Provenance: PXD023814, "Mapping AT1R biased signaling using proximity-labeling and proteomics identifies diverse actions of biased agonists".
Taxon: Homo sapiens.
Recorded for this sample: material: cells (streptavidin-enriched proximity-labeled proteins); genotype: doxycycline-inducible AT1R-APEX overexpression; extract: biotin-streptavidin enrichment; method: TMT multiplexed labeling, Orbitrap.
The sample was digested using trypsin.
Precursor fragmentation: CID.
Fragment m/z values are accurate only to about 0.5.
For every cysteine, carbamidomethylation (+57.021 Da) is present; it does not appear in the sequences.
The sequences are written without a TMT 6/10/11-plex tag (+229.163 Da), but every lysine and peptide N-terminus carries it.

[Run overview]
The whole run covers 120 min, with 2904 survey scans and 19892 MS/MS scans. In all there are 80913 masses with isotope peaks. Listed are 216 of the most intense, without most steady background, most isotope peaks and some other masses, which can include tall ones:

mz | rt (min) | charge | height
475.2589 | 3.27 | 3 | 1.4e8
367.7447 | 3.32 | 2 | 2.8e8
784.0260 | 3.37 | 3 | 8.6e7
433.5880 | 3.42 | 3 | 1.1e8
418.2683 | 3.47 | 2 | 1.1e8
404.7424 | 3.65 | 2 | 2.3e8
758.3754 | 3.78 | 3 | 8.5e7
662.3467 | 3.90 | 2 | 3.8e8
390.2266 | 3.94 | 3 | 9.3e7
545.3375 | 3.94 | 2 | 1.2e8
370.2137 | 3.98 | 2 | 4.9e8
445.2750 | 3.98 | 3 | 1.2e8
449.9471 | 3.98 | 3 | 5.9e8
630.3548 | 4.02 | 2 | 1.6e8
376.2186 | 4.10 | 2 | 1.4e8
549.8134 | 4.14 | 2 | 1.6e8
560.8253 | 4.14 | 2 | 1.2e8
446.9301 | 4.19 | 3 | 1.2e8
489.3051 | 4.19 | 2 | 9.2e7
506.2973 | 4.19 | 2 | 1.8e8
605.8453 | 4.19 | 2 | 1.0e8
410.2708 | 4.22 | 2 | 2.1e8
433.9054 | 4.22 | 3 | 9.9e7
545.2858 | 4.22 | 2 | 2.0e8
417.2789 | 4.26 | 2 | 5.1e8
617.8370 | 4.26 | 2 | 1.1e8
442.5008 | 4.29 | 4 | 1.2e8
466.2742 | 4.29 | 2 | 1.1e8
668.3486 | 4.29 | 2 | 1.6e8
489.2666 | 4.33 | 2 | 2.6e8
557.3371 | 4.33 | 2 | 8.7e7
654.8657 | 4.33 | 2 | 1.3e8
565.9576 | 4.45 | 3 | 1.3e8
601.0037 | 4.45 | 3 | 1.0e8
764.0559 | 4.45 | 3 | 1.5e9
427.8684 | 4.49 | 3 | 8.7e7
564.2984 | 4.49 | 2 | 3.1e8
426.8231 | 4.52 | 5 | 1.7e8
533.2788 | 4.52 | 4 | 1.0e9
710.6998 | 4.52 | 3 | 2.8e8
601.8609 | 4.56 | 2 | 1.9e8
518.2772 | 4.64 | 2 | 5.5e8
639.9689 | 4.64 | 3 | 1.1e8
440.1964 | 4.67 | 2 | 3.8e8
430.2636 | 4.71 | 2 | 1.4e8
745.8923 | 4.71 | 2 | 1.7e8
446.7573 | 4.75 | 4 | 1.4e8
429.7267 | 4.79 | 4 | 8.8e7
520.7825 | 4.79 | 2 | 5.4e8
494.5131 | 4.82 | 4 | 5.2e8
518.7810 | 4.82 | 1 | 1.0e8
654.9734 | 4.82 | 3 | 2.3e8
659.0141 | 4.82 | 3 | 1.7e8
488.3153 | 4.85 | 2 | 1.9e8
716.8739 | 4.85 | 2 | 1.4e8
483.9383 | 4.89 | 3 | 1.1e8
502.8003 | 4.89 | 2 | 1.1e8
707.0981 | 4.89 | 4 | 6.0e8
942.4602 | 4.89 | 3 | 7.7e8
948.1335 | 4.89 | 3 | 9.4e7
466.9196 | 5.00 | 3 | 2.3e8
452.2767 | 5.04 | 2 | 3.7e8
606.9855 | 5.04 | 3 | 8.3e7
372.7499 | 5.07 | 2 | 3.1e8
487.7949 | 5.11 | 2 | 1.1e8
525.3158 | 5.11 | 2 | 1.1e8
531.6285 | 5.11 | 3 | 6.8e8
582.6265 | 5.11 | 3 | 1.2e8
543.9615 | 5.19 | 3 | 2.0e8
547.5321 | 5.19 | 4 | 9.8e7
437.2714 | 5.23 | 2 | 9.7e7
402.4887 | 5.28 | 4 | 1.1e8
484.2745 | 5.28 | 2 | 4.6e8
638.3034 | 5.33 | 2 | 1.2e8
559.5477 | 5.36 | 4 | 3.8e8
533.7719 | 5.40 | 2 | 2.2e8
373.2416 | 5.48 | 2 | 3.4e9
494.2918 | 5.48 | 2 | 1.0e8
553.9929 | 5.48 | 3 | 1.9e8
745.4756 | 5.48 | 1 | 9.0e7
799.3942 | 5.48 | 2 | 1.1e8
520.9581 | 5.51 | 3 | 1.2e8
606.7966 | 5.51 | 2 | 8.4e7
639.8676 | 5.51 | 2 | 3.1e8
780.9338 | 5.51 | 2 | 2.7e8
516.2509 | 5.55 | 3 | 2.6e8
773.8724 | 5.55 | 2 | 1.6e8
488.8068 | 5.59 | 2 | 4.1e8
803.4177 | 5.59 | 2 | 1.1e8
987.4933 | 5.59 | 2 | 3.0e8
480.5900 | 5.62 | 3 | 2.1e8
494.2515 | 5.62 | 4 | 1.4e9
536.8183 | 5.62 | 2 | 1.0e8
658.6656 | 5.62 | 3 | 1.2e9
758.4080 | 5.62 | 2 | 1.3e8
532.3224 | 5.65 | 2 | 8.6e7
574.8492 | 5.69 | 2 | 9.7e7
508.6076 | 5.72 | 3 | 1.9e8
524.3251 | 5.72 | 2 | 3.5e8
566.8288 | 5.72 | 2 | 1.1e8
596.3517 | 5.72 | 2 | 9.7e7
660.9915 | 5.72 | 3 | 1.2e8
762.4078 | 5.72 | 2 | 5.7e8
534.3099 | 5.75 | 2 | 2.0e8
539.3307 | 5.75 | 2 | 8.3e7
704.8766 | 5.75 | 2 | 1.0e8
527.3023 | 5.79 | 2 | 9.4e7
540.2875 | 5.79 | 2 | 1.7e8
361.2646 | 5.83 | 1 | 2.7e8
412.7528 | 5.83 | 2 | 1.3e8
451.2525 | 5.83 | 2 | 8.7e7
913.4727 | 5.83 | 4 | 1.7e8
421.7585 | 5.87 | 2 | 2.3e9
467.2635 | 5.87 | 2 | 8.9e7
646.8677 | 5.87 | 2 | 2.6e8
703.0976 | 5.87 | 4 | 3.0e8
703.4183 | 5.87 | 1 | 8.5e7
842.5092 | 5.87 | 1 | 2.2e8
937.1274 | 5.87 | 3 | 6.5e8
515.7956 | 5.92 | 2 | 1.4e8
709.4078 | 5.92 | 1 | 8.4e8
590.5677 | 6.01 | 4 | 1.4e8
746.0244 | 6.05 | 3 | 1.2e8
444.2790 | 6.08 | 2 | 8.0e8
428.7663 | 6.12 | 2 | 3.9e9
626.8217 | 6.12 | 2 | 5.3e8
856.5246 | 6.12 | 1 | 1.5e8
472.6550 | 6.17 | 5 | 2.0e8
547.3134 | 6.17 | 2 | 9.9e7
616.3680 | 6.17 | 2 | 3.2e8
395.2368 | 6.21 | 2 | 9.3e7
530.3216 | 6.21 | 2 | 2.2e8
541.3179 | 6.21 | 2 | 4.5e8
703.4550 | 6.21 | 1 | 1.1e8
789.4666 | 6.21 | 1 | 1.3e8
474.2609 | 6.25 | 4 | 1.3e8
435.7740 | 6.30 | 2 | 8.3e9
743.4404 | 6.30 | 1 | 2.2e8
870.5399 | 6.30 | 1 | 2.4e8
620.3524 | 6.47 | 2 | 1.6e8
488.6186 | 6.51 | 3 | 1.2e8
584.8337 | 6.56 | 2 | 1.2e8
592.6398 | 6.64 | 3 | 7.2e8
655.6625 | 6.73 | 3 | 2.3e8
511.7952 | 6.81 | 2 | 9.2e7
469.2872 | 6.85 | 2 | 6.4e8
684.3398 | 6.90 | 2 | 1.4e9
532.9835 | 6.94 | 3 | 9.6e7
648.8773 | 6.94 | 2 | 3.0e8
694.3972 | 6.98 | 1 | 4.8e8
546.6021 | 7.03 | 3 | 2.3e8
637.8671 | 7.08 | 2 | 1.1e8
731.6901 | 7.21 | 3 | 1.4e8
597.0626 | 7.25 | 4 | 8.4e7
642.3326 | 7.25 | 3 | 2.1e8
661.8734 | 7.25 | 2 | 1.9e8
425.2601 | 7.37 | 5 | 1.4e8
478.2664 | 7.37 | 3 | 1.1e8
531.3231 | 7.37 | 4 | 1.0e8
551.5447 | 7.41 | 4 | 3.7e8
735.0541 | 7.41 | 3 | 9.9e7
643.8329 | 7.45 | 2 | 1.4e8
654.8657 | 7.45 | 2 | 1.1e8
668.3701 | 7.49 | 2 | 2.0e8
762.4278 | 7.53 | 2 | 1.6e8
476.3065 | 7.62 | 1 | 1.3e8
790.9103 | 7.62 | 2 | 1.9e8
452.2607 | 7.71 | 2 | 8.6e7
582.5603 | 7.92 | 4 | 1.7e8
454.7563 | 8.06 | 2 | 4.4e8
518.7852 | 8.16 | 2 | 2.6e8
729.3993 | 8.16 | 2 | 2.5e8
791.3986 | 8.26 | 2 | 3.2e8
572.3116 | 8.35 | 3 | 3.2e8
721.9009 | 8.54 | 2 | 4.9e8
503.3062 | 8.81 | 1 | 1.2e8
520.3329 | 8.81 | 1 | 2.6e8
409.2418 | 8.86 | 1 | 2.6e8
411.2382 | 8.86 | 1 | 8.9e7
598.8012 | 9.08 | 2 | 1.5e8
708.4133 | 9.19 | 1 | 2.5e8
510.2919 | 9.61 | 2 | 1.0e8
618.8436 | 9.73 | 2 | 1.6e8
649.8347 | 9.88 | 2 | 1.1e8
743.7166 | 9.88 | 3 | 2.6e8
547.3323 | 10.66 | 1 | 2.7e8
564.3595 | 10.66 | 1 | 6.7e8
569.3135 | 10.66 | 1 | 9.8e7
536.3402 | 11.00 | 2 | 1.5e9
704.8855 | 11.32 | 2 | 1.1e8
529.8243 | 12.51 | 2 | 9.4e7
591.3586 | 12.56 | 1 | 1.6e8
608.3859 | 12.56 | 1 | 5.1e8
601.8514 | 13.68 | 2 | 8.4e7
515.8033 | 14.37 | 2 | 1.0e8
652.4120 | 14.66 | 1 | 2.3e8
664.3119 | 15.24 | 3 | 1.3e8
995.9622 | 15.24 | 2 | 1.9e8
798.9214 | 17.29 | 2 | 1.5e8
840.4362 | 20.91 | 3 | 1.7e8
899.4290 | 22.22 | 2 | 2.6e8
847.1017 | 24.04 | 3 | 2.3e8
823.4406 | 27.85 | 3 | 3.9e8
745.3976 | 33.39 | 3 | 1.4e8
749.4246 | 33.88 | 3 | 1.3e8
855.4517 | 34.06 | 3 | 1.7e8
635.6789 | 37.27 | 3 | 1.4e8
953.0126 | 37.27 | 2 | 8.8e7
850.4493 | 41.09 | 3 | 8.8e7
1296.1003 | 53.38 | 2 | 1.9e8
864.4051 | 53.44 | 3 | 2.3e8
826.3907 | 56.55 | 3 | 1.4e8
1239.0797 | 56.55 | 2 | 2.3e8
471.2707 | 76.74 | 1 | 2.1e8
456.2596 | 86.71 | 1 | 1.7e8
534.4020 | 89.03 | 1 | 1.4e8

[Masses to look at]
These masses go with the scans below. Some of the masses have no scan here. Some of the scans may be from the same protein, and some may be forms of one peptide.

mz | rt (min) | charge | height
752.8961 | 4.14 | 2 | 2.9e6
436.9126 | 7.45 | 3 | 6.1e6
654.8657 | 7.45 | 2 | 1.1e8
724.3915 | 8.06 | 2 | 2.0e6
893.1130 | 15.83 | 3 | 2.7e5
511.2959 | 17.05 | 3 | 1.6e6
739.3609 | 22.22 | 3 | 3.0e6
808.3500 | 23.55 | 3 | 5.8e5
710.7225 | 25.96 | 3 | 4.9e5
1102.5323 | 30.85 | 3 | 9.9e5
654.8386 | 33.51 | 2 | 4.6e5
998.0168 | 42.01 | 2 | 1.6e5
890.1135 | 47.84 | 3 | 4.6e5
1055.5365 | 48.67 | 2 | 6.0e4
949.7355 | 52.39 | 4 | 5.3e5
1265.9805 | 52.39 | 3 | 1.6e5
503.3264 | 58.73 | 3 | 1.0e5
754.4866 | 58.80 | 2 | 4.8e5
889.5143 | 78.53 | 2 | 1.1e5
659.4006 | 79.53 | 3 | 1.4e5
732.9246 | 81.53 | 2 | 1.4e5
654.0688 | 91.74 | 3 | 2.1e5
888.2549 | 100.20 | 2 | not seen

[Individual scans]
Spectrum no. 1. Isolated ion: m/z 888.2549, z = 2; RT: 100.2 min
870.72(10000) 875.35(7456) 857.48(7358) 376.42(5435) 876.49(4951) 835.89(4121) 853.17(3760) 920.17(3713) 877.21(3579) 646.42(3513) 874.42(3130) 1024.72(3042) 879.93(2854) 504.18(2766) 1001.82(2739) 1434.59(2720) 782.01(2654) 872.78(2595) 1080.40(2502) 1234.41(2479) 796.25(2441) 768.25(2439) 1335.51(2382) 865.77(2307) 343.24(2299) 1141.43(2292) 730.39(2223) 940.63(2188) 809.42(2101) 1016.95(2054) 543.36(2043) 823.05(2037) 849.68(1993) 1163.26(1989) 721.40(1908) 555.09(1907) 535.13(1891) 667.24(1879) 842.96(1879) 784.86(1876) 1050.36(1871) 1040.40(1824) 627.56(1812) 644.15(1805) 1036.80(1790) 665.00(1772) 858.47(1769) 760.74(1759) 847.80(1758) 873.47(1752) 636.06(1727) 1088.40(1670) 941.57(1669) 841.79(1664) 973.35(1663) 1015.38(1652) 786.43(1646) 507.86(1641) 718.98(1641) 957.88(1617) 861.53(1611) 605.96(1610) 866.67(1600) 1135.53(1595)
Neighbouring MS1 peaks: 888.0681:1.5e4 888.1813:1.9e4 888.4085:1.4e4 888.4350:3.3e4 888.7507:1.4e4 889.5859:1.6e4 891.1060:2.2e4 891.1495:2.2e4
Fragment assignments: none made
Top candidate: no confident match

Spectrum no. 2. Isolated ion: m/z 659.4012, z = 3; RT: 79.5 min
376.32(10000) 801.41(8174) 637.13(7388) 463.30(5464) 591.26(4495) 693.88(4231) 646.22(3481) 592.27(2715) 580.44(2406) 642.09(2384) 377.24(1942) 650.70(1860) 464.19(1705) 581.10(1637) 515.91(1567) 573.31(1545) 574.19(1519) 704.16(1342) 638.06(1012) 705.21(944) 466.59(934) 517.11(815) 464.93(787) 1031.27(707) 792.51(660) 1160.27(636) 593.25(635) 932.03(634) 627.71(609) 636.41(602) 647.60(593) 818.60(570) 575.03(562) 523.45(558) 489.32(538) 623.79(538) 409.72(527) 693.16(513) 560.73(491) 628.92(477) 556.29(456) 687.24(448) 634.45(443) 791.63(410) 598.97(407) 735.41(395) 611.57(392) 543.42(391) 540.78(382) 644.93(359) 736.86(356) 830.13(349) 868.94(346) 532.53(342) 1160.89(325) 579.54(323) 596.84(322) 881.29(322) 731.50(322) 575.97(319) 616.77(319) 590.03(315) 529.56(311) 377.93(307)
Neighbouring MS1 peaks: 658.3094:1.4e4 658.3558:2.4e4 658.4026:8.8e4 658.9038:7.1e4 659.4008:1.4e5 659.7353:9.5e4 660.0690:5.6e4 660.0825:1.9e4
Fragment assignments: y1 +K 376.32, y2 +S 463.30, y3 +Q 591.26, y4 +L 704.16, y7 2+ +VEI 523.45, b5 818.60, b6 2+ +L 466.59, b7 2+ +V 515.91, b9 2+ +EI 637.13, b10 2+ +L 693.88, y3-H2O 573.31, b12 2+ or b5-NH3 801.41
Top candidate: M[Oxidation]SLLQLVEILQSK
ID confidence: 99%

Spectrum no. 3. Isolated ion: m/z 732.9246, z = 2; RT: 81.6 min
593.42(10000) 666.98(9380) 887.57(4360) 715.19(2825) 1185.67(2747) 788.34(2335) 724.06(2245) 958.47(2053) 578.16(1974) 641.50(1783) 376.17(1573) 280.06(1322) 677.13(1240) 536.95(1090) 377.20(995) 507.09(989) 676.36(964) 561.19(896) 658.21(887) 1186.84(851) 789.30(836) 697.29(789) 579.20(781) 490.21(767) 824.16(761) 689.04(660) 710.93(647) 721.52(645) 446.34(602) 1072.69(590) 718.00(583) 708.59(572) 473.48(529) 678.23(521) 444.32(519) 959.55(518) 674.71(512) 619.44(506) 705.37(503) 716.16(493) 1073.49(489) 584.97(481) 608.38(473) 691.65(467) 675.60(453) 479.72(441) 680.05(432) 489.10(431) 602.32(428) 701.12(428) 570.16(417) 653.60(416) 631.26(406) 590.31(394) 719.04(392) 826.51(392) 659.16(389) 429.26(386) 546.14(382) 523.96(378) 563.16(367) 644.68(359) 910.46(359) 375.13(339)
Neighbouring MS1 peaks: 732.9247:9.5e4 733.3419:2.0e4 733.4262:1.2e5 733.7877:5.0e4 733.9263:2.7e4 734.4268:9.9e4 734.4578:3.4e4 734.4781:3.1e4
Fragment assignments: y2 +FN 280.06, y4 +NL 507.09, y5 +A 578.16, y6 +V 677.13, b3 +LNL 570.16, b4 +A 641.50, b5 +F 788.34, b6 +V 887.57, b7 +A 958.47, b8 +N 1072.69, b9 +L 1185.67, y3-H2O 375.13, y3-NH3 376.17, y4-H2O 489.10, y4-NH3 490.21, y5-NH3 561.19, a2 429.26, precursor-H2O 2+ 724.06, y5 iso1 579.20, y6 iso1 678.23, b5 iso1 789.30, b7 iso1 959.55, b8 iso1 1073.49, b9 iso1 1186.84
Top candidate: LNLAFVANLFN
ID confidence: 99%

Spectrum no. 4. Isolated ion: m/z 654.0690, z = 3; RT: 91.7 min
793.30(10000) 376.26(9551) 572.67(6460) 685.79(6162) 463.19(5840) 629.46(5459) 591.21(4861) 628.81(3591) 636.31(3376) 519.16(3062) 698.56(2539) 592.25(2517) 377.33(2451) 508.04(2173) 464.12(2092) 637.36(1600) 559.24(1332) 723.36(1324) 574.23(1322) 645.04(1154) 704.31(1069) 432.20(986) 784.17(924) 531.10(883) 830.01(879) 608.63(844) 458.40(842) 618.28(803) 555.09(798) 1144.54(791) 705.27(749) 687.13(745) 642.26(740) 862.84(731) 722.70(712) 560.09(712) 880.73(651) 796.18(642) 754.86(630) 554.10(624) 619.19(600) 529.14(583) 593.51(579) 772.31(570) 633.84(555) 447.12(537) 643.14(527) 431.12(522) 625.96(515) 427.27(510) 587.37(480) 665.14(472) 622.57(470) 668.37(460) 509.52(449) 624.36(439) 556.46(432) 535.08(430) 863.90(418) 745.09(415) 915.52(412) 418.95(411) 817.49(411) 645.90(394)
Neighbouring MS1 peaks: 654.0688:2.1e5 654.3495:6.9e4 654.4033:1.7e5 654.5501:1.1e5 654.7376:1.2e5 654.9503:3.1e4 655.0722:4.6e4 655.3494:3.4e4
Relative to scan 2, this peptide measures about 16.00 Da lighter. The peaks in common include that scan's y1, y2, y3 and y4. Shifted by that mass, divided by the ion's charge: scan 2's b6 2+ to 458.40, b7 2+ to 508.04, b9 2+ to 628.81, b10 2+ to 685.79.
Fragment assignments: y1 +K 376.26, y2 +S 463.19, y3 +Q 591.21, y4 +L 704.31, y5 +I 817.49, b6 915.52, b6 2+ 458.40, b7 2+ +V 508.04, b8 2+ +E 572.67, b9 2+ +I 628.81, b10 2+ +L 685.79, b12 2+ +QS 793.30, y3-NH3 574.23, b12-H2O 2+ or b5-H2O 784.17, y1 iso1 377.33, y2 iso1 464.12, y3 iso1 592.25
Top candidate: MSLLQLVEILQSK
ID confidence: 99%

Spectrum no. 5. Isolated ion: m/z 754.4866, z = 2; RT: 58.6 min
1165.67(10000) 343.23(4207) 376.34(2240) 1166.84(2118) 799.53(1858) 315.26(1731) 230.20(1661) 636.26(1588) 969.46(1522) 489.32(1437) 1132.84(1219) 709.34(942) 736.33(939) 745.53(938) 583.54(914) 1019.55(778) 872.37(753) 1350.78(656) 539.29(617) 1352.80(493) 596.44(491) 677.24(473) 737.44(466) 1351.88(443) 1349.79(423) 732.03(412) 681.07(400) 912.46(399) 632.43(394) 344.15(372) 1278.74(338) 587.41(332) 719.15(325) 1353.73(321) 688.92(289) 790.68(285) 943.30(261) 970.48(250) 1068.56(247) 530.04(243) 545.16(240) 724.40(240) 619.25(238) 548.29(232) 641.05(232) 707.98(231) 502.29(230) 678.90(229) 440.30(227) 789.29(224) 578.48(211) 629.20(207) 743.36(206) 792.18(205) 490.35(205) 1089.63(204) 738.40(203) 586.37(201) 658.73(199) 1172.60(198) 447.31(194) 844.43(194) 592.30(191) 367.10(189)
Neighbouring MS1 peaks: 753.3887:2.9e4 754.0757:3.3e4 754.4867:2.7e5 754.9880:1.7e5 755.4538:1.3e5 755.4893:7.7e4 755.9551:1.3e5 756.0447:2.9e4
Fragment assignments: y1 +K 376.34, y2 +I 489.32, y3 +F 636.26, y4 +Y 799.53, y5 +L 912.46, y6 +G 969.46, y7 +V 1068.56, y8 +P 1165.67, y8 2+ 583.54, b1 +L 343.23, b2 +P 440.30, b3 +V 539.29, b4 +G 596.44, b5 +L 709.34, b6 +Y 872.37, b7 +F 1019.55, b8 +I 1132.84, b4-H2O 578.48, a1 315.26, precursor-H2O 2+ 745.53, y2 iso1 490.35, y6 iso1 970.48, y8 iso1 1166.84
Top candidate: LPVGLYFIK
ID confidence: 99%

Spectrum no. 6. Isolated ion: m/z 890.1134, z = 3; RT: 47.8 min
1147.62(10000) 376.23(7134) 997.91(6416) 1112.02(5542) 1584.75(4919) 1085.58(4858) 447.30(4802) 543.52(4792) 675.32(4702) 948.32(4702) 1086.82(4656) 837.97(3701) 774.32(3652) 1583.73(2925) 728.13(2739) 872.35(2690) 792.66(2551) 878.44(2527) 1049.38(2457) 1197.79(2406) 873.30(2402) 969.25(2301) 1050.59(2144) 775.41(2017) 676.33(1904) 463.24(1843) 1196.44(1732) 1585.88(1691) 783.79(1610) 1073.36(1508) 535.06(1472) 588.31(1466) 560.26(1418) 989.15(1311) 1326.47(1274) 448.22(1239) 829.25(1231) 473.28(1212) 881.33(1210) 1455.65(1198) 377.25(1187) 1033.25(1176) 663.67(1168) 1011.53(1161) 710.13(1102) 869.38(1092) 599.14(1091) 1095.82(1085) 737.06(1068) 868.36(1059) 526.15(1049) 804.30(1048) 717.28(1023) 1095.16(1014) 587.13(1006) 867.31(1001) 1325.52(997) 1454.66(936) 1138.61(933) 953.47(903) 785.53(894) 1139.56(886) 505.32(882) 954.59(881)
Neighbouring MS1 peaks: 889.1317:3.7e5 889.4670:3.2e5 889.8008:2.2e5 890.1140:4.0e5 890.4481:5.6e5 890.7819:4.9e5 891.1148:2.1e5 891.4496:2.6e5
Fragment assignments: y1 +K 376.23, y2 +A 447.30, y4 +DL 675.32, y5 +V 774.32, y8 +PDV 1085.58, y8 2+ 543.52, y11 2+ +EEE 737.06, b3 +NMI 588.31, b4 +E 717.28, b7 +NSM 1049.38, b8 +F 1196.44, b9 +E 1325.52, b10 +E 1454.66, b11 +E 1583.73, b11 2+ 792.66, b14 2+ +PDV 948.32, b15 2+ +V 997.91, y3 or a3 560.26, y1 iso1 377.25, y2 iso1 448.22, y4 iso1 676.33, y5 iso1 775.41
Top candidate: NMIENSMFEEEPDVVDLAK
ID confidence: 99%

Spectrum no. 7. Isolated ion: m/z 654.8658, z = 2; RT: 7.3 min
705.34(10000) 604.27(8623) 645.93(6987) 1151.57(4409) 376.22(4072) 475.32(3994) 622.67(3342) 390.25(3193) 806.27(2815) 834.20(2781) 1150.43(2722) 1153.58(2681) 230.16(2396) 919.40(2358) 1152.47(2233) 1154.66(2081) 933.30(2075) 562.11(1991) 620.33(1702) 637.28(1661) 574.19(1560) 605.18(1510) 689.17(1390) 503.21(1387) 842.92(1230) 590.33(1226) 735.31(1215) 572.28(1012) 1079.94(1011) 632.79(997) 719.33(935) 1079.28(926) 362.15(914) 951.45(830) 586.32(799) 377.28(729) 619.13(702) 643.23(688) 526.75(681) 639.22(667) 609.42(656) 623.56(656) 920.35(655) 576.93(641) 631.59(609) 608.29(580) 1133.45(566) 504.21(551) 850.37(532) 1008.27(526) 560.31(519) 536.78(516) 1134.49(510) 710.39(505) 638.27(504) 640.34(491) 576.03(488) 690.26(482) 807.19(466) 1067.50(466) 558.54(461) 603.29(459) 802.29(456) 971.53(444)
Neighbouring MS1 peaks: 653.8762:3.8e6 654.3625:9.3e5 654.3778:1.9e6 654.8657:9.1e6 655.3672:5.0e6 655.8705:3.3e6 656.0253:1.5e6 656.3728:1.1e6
Fragment assignments: y1 +K 376.22, y2 +V 475.32, y3 +E 604.27, y4 +D 719.33, y5 +S 806.27, y6 +L 919.40, b1 +C 390.25, b2 +L 503.21, b3 +S 590.33, b4 +D 705.34, b5 +E 834.20, b6 +V 933.30, y3-H2O 586.32, b3-H2O 572.28, a1 362.15, a3 562.11, precursor-H2O 2+ 645.93, y1 iso1 377.28, b2 iso1 504.21, y3 iso1 605.18, y5 iso1 807.19, y6 iso1 920.35
Top candidate: CLSDEVK
ID confidence: 99%

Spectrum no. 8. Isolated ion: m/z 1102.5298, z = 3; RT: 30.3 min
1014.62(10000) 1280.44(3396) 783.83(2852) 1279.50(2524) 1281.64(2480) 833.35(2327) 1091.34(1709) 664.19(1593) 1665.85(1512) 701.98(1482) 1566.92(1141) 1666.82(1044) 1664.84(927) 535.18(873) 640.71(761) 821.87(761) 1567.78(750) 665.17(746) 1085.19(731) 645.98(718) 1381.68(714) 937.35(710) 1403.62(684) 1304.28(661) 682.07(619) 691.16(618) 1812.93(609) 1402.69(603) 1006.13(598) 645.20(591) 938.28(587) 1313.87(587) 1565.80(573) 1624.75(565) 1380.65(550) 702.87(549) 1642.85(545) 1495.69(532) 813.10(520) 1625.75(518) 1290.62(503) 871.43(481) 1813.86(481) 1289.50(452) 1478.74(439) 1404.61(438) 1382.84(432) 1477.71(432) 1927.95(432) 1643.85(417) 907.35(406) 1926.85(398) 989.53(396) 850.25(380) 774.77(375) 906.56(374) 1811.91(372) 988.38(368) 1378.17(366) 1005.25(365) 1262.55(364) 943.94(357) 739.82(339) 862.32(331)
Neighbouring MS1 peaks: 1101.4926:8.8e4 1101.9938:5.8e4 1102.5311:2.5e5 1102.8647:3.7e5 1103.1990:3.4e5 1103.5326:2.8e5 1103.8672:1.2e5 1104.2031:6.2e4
Fragment assignments: y4 535.18, y5 +E 664.19, y7 +SV 850.25, y8 +S 937.35, y12 1279.50, y13 +T 1380.65, b8 988.38, b11 +DGE 1289.50, b12 +L 1402.69, b12 2+ 701.98, b13 +Y 1565.80, b13 2+ 783.83, b14 +V 1664.84, b15 +F 1811.91, b15 2+ 906.56, y7-NH3 or b14 2+ 833.35, y5 iso1 665.17
Top candidate: VSPSSTEADGELYVFNTPSGTSSVETQMR
ID confidence: 90%

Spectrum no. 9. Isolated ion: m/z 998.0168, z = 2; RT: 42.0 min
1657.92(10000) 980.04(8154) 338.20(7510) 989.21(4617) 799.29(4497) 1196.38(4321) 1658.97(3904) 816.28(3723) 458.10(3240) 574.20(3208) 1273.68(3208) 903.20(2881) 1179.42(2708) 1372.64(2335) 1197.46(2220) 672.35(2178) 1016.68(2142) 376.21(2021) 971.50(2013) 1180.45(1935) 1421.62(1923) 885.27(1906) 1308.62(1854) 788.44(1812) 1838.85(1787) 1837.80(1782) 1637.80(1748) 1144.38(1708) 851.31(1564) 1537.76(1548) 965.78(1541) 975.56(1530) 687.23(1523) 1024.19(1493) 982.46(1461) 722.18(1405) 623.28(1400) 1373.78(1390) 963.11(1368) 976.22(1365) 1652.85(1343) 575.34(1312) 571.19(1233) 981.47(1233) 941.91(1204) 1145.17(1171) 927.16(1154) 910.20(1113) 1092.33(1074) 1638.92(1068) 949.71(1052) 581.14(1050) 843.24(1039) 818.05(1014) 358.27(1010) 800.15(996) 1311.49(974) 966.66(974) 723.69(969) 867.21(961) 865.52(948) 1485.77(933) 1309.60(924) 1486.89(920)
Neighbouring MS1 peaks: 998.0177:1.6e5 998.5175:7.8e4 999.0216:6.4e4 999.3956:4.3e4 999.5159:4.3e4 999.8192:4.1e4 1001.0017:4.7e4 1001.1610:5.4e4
Fragment assignments: y2 +YR 338.20, y5 +LGD 623.28, y6 +V 722.18, y7 +E 851.31, y9 +IQ 1092.33, y10 +S 1179.42, y11 +E 1308.62, y12 +L 1421.62, y14 +SE 1637.80, b1 +Q 358.27, b3 +SE 574.20, b4 +L 687.23, b5 +E 816.28, b6 +S 903.20, b7 +I 1016.68, b8 +Q 1144.38, b9 +E 1273.68, b10 +V 1372.64, b11 +L 1485.77, b13 +GD 1657.92, b5-NH3 799.29, b6-H2O 885.27, a5 788.44, precursor-H2O 2+ 989.21, b3 iso1 575.34, b5-NH3 iso1 800.15, y10 iso1 1180.45, y11 iso1 1309.60, b10 iso1 1373.78, b11 iso1 1486.89, y14 iso1 1638.92, b13 iso1 1658.97
Top candidate: QSELESIQEVLGDYR
ID confidence: 99%

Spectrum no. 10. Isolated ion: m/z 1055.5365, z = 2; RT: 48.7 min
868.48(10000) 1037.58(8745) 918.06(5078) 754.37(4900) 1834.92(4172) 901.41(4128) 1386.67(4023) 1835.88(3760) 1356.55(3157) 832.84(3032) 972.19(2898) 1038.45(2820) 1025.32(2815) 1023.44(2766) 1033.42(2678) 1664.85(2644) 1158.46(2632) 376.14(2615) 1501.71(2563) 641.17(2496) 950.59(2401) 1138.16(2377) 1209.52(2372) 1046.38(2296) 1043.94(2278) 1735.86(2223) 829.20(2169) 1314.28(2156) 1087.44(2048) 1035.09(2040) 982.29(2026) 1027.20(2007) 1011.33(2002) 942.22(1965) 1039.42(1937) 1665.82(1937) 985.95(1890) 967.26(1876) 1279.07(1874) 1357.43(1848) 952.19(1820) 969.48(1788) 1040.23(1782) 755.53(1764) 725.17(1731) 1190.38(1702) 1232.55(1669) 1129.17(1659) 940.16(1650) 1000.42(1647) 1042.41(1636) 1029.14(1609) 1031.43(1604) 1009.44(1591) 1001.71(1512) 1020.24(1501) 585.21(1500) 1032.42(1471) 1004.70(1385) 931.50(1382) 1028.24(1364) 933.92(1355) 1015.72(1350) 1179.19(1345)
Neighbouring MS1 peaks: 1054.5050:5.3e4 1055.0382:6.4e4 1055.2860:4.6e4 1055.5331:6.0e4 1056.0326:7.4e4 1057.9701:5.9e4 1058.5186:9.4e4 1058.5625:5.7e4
Fragment assignments: y8 952.19, y9 +A 1023.44, y11 +AD 1209.52, y12 +F 1356.55, b4 641.17, b5 +I 754.37, b6 +F 901.41, b8 +AD 1087.44, b9 +A 1158.46, b11 +DL 1386.67, b12 +D 1501.71, b13 +Y 1664.85, b14 +A 1735.86, b15 +V 1834.92, precursor-H2O 2+ 1046.38, b5 iso1 755.53, y12 iso1 1357.43, b13 iso1 1665.82, b15 iso1 1835.88
Top candidate: SPNIIFADADLDYAVEQ
ID confidence: 99%

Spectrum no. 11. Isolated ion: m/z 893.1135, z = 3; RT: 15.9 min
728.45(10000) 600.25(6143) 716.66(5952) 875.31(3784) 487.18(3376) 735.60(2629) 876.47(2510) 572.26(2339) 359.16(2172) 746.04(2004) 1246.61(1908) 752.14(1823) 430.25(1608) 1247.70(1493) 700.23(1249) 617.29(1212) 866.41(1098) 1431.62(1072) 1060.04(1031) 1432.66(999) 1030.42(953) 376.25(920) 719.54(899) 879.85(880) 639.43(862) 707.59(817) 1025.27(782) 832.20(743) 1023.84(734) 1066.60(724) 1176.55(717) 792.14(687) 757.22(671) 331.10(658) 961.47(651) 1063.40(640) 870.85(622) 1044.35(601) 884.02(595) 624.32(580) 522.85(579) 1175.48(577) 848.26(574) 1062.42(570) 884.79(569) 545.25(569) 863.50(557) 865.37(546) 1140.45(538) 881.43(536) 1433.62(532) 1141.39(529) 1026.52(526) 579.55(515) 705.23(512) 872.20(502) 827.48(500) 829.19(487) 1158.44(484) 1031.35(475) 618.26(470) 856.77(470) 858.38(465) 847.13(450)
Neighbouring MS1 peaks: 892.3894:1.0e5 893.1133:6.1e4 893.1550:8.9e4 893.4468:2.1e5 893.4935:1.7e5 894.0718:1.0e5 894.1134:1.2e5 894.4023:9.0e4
Fragment assignments: y1 +K 376.25, y4 +ETV 705.23, y5 +C 865.37, y7 +DC 1140.45, y8 2+ +H 639.43, y10 +PG 1431.62, y10 2+ 716.66, y11 2+ +A 752.14, y16 2+ 1030.42, b5 719.54, b7 +LE 961.47, b8 +T 1062.42, b10 +IA 1246.61, y1-NH3 359.16, y10-H2O 2+ 707.59, b4-H2O 600.25, b10 iso1 1247.70, y10 iso1 1432.66
Top candidate: VSSDTLETIAPGHDCCETVK
ID confidence: 99%

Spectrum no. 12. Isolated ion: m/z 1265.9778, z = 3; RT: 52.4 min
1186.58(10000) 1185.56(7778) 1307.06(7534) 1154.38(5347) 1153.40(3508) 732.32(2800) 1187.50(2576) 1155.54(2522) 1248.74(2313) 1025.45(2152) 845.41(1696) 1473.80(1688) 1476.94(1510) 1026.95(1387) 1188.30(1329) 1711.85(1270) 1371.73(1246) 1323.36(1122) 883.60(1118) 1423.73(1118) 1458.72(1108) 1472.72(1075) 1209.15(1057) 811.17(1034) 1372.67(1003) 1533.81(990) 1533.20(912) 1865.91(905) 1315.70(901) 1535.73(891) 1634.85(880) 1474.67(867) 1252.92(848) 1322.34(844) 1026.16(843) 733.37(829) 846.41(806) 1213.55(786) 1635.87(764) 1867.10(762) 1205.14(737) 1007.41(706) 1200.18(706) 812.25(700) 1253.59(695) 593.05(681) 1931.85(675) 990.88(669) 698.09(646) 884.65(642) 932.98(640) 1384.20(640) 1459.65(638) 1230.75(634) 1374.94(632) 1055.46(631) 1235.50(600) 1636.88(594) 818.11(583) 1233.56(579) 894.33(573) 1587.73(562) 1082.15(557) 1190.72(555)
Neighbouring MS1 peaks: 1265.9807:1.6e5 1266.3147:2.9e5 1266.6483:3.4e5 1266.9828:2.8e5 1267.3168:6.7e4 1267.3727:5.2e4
Fragment assignments: y5 732.32, y6 +L 845.41, y9 +PGW 1185.56, y11 +GE 1371.73, y12 +T 1472.72, y16 1931.85, y23 2+ 1322.34, b4 698.09, b5 +I 811.17, b7 +TI 1025.45, b8 +Q 1153.40, b12 1535.73, b13 +V 1634.85, b13 2+ 818.11, b14 2+ +M 883.60, b15 2+ +V 932.98, b16 2+ +D 990.88, b17 2+ +E 1055.46, b20 2+ +SQT 1213.55, b26 2+ 1533.20, b6-H2O 894.33, b9-NH3 1233.56, y5 iso1 733.37, b5 iso1 812.25, y6 iso1 846.41, y11 iso1 1372.67, b13 iso1 1635.87
Top candidate: SHDEITIQPGDIVMVDESQTGEPGWLGGELK
ID confidence: 99%

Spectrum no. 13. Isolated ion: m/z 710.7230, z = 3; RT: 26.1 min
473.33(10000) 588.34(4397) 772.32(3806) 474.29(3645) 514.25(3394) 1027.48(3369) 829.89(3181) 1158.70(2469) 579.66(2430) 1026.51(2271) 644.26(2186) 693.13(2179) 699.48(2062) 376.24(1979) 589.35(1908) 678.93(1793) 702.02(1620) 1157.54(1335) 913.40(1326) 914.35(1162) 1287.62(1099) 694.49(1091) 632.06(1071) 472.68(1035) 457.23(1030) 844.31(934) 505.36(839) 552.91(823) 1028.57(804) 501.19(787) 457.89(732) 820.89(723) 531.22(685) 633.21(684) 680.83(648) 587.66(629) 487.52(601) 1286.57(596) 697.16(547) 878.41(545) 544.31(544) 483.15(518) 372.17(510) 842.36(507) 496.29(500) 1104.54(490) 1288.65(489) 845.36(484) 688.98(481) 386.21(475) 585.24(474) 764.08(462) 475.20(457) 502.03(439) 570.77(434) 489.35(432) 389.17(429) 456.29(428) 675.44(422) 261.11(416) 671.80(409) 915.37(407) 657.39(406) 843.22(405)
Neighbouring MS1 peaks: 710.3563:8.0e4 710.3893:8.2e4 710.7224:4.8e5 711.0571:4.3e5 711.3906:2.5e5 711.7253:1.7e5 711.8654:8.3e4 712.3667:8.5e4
Fragment assignments: y1 +K 376.24, y2 +P 473.33, y3 +D 588.34, y5 +QQ 844.31, y7 +ME 1104.54, y7 2+ 552.91, b3 +LLE 585.24, b5 +QE 842.36, b6 +A 913.40, b6 2+ 457.23, b7 +L 1026.51, b7 2+ 514.25, b8 +M 1157.54, b8 2+ 579.66, b9 +E 1286.57, b9 2+ 644.26, b11 2+ +QQ 772.32, b12 2+ +D 829.89, y2 iso1 474.29, y3 iso1 589.35, y5 iso1 845.36
Top candidate: LLEQEALMEQQDPK
ID confidence: 99%

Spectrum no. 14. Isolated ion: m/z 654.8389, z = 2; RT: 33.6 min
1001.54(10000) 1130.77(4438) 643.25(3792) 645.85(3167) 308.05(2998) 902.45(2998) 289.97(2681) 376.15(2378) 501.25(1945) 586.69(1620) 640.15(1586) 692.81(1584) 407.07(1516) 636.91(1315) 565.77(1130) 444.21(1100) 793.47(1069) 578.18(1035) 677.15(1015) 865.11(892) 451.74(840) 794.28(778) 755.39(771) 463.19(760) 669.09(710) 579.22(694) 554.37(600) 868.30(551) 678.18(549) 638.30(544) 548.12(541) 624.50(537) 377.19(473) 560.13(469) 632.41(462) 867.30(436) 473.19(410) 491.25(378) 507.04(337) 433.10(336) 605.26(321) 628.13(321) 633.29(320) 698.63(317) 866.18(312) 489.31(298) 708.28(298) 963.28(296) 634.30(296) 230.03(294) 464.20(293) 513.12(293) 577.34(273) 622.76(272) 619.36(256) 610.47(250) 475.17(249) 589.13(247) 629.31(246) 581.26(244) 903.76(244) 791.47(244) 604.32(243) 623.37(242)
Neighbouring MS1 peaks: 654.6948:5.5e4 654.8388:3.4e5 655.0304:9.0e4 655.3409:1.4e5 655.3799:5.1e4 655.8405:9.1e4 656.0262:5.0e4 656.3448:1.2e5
Fragment assignments: y2 +EC 308.05, y3 +V 407.07, y5 +DF 669.09, y7 +PV 865.11, b2 +TL 444.21, b5 +PVD 755.39, b6 +F 902.45, b7 +V 1001.54, y2-H2O 289.97, precursor-H2O 2+ 645.85, y7 iso1 866.18
Top candidate: TLPVDFVEC
ID confidence: 99%

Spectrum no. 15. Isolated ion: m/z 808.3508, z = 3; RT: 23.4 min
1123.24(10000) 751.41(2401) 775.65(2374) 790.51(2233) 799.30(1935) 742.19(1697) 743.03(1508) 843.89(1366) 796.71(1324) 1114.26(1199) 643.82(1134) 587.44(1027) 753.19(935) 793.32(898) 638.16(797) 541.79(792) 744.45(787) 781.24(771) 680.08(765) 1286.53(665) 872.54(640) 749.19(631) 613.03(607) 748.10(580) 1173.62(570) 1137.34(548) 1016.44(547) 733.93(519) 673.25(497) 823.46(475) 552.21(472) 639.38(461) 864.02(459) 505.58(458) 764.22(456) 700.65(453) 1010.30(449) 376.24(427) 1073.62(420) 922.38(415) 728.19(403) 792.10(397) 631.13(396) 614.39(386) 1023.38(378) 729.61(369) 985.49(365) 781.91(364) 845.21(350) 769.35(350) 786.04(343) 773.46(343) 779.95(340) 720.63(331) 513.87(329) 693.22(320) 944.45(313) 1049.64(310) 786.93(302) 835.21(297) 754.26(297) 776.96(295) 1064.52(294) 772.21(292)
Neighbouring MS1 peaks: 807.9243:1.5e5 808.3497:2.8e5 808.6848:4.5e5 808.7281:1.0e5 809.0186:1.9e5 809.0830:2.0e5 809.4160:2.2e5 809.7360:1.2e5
Fragment assignments: y4 552.21, y5 +Q 680.08, y7 +LE 922.38, y8 +T 1023.38, y9 +N 1137.34, b4 753.19, b6 +PC 1010.30, b7 2+ +Y 587.44, b8 +I 1286.53, b8 2+ 643.82, b10 2+ +NT 751.41, b16 2+ 1123.24, b10-H2O 2+ 742.19, b16-H2O 2+ 1114.26, b11-H2O 2+ or b11-NH3 2+ 799.30, b4 iso1 754.26
Top candidate: AYCEPCYINTLEQCNVC
ID confidence: 90%

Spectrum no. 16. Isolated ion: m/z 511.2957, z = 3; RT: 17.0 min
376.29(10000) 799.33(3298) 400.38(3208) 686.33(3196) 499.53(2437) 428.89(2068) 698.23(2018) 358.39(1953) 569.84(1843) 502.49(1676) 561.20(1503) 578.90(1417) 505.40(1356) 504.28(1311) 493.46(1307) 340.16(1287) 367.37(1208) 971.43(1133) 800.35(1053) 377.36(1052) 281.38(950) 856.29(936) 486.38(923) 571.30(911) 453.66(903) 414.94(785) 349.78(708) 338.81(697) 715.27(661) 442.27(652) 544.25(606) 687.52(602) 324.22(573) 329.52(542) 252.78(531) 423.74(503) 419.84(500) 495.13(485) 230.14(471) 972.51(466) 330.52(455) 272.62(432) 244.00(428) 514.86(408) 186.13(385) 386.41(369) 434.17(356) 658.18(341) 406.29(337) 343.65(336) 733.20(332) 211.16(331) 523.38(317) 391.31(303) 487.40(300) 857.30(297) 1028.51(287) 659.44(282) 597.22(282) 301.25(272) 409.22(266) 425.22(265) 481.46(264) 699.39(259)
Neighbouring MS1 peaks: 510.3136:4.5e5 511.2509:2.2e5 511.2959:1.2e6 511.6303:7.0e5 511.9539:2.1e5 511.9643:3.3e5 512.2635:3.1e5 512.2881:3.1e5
Fragment assignments: y1 +K 376.29, y2 +Q 504.28, y3 +G 561.20, y3 2+ 281.38, y5 +GD 733.20, y5 2+ 367.37, y6 2+ +L 423.74, y7 2+ +D 481.46, b2 +VL 442.27, b3 +E 571.30, b4 +D 686.33, b5 +L 799.33, b5 2+ 400.38, b6 +G 856.29, b6 2+ 428.89, b7 +D 971.43, b7 2+ 486.38, b8 +G 1028.51, b8 2+ 514.86, b9 2+ +Q 578.90, y3-NH3 544.25, b9-H2O 2+ 569.84, a1 301.25, precursor-H2O 3+ 505.40, y1 iso1 377.36, b4 iso1 687.52, b5 iso1 800.35, b6 iso1 857.30, b7 iso1 972.51
Top candidate: VLEDLGDGQK
ID confidence: 99%

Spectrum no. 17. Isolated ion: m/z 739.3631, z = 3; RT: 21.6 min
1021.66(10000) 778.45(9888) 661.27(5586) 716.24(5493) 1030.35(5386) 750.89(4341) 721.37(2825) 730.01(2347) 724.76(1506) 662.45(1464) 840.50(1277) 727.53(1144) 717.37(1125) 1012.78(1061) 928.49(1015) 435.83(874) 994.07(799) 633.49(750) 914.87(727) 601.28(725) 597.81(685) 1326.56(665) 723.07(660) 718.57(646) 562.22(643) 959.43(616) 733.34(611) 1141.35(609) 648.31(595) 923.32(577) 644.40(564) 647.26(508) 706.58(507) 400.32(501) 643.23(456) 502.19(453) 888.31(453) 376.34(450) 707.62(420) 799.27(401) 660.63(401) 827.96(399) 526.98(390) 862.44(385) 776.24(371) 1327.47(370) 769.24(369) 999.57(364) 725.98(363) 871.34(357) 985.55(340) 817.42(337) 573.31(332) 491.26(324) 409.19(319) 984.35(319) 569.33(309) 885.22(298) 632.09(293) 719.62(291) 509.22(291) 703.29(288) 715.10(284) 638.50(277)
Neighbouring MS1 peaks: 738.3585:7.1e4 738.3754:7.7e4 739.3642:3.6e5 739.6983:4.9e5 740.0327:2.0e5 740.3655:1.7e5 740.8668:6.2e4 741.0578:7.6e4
Fragment assignments: none made
Top candidate: no reliable match

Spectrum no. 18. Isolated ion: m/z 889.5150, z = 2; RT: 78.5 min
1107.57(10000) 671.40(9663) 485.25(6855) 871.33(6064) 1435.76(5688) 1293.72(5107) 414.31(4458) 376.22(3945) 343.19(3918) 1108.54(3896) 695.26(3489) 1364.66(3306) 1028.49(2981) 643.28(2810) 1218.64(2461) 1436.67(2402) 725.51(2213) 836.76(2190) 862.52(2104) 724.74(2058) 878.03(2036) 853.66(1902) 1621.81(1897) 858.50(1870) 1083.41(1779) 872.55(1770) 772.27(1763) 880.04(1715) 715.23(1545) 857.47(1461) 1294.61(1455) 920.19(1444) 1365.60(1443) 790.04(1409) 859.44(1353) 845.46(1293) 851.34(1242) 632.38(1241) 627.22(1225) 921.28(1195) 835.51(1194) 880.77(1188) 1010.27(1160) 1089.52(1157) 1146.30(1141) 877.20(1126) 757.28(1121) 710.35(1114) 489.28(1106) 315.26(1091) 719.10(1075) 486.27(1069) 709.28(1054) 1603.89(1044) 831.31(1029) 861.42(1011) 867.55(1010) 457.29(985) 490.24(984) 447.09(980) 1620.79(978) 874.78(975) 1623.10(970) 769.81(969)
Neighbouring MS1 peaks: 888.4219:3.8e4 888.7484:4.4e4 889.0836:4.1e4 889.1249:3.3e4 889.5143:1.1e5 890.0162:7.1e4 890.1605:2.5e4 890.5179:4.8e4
Fragment assignments: y5 695.26, y9 1107.57, y10 +W 1293.72, y11 +A 1364.66, y12 +A 1435.76, b1 +I 343.19, b2 +A 414.31, b3 +A 485.25, b4 +W 671.40, b6 +PV 867.55, b8 +SE 1083.41, b12 1603.89, y9-H2O 1089.52, a1 315.26, a3 457.29, a4 643.28, b3 iso1 486.27, y9 iso1 1108.54, y10 iso1 1294.61, y11 iso1 1365.60, y12 iso1 1436.67
Top candidate: IAAWPVSEFFLIR
ID confidence: 99%

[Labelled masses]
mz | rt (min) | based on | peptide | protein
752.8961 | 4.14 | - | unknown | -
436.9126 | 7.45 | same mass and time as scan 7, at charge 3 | CLSDEVK | GNA11
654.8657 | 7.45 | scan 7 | CLSDEVK | GNA11
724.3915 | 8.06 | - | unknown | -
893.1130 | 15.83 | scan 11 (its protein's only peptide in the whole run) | VSSDTLETIAPGHDCCETVK | AKAP13 (rests on one peptide)
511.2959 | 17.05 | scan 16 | VLEDLGDGQK | PLS3
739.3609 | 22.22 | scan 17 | unknown | -
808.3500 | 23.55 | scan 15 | AYCEPCYINTLEQCNVC | LPP
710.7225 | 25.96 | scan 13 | LLEQEALMEQQDPK | FMNL2
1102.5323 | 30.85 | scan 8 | VSPSSTEADGELYVFNTPSGTSSVETQMR | GAB1
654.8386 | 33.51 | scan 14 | TLPVDFVEC | FMNL2 (or a close relative)
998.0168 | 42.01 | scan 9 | QSELESIQEVLGDYR | MACF1
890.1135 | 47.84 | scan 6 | NMIENSMFEEEPDVVDLAK | LNPEP
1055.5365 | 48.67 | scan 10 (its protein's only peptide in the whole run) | SPNIIFADADLDYAVEQ | ALDH1A2 (rests on one peptide)
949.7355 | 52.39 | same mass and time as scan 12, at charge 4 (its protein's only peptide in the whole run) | SHDEITIQPGDIVMVDESQTGEPGWLGGELK | ITSN1 (or a close relative) (rests on one peptide)
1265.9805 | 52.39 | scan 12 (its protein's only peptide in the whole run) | SHDEITIQPGDIVMVDESQTGEPGWLGGELK | ITSN1 (or a close relative) (rests on one peptide)
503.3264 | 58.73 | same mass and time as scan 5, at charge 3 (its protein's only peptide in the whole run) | LPVGLYFIK | ITGA4 (rests on one peptide)
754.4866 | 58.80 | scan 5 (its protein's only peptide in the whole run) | LPVGLYFIK | ITGA4 (rests on one peptide)
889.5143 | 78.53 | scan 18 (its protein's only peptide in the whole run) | IAAWPVSEFFLIR | DOLPP1 (rests on one peptide)
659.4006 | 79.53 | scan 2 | M[Oxidation]SLLQLVEILQSK | MYO1C
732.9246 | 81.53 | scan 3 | LNLAFVANLFN | PLS3 (or a close relative)
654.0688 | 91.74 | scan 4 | MSLLQLVEILQSK | MYO1C
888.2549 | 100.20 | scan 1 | unknown | -

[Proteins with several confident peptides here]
- Scans 3 and 16: 2 peptides of Plastin-3 (PLS3, P13797). These scans cover residues 365-375 and 509-518 of its 630 residues. 1 of the peptides could also come from a close relative.
- Scans 13 and 14: 2 peptides of Formin-like protein 2 (FMNL2, Q96PY5). These scans cover residues 727-735 and 1002-1015 of its 1086 residues. 1 of the peptides could also come from a close relative.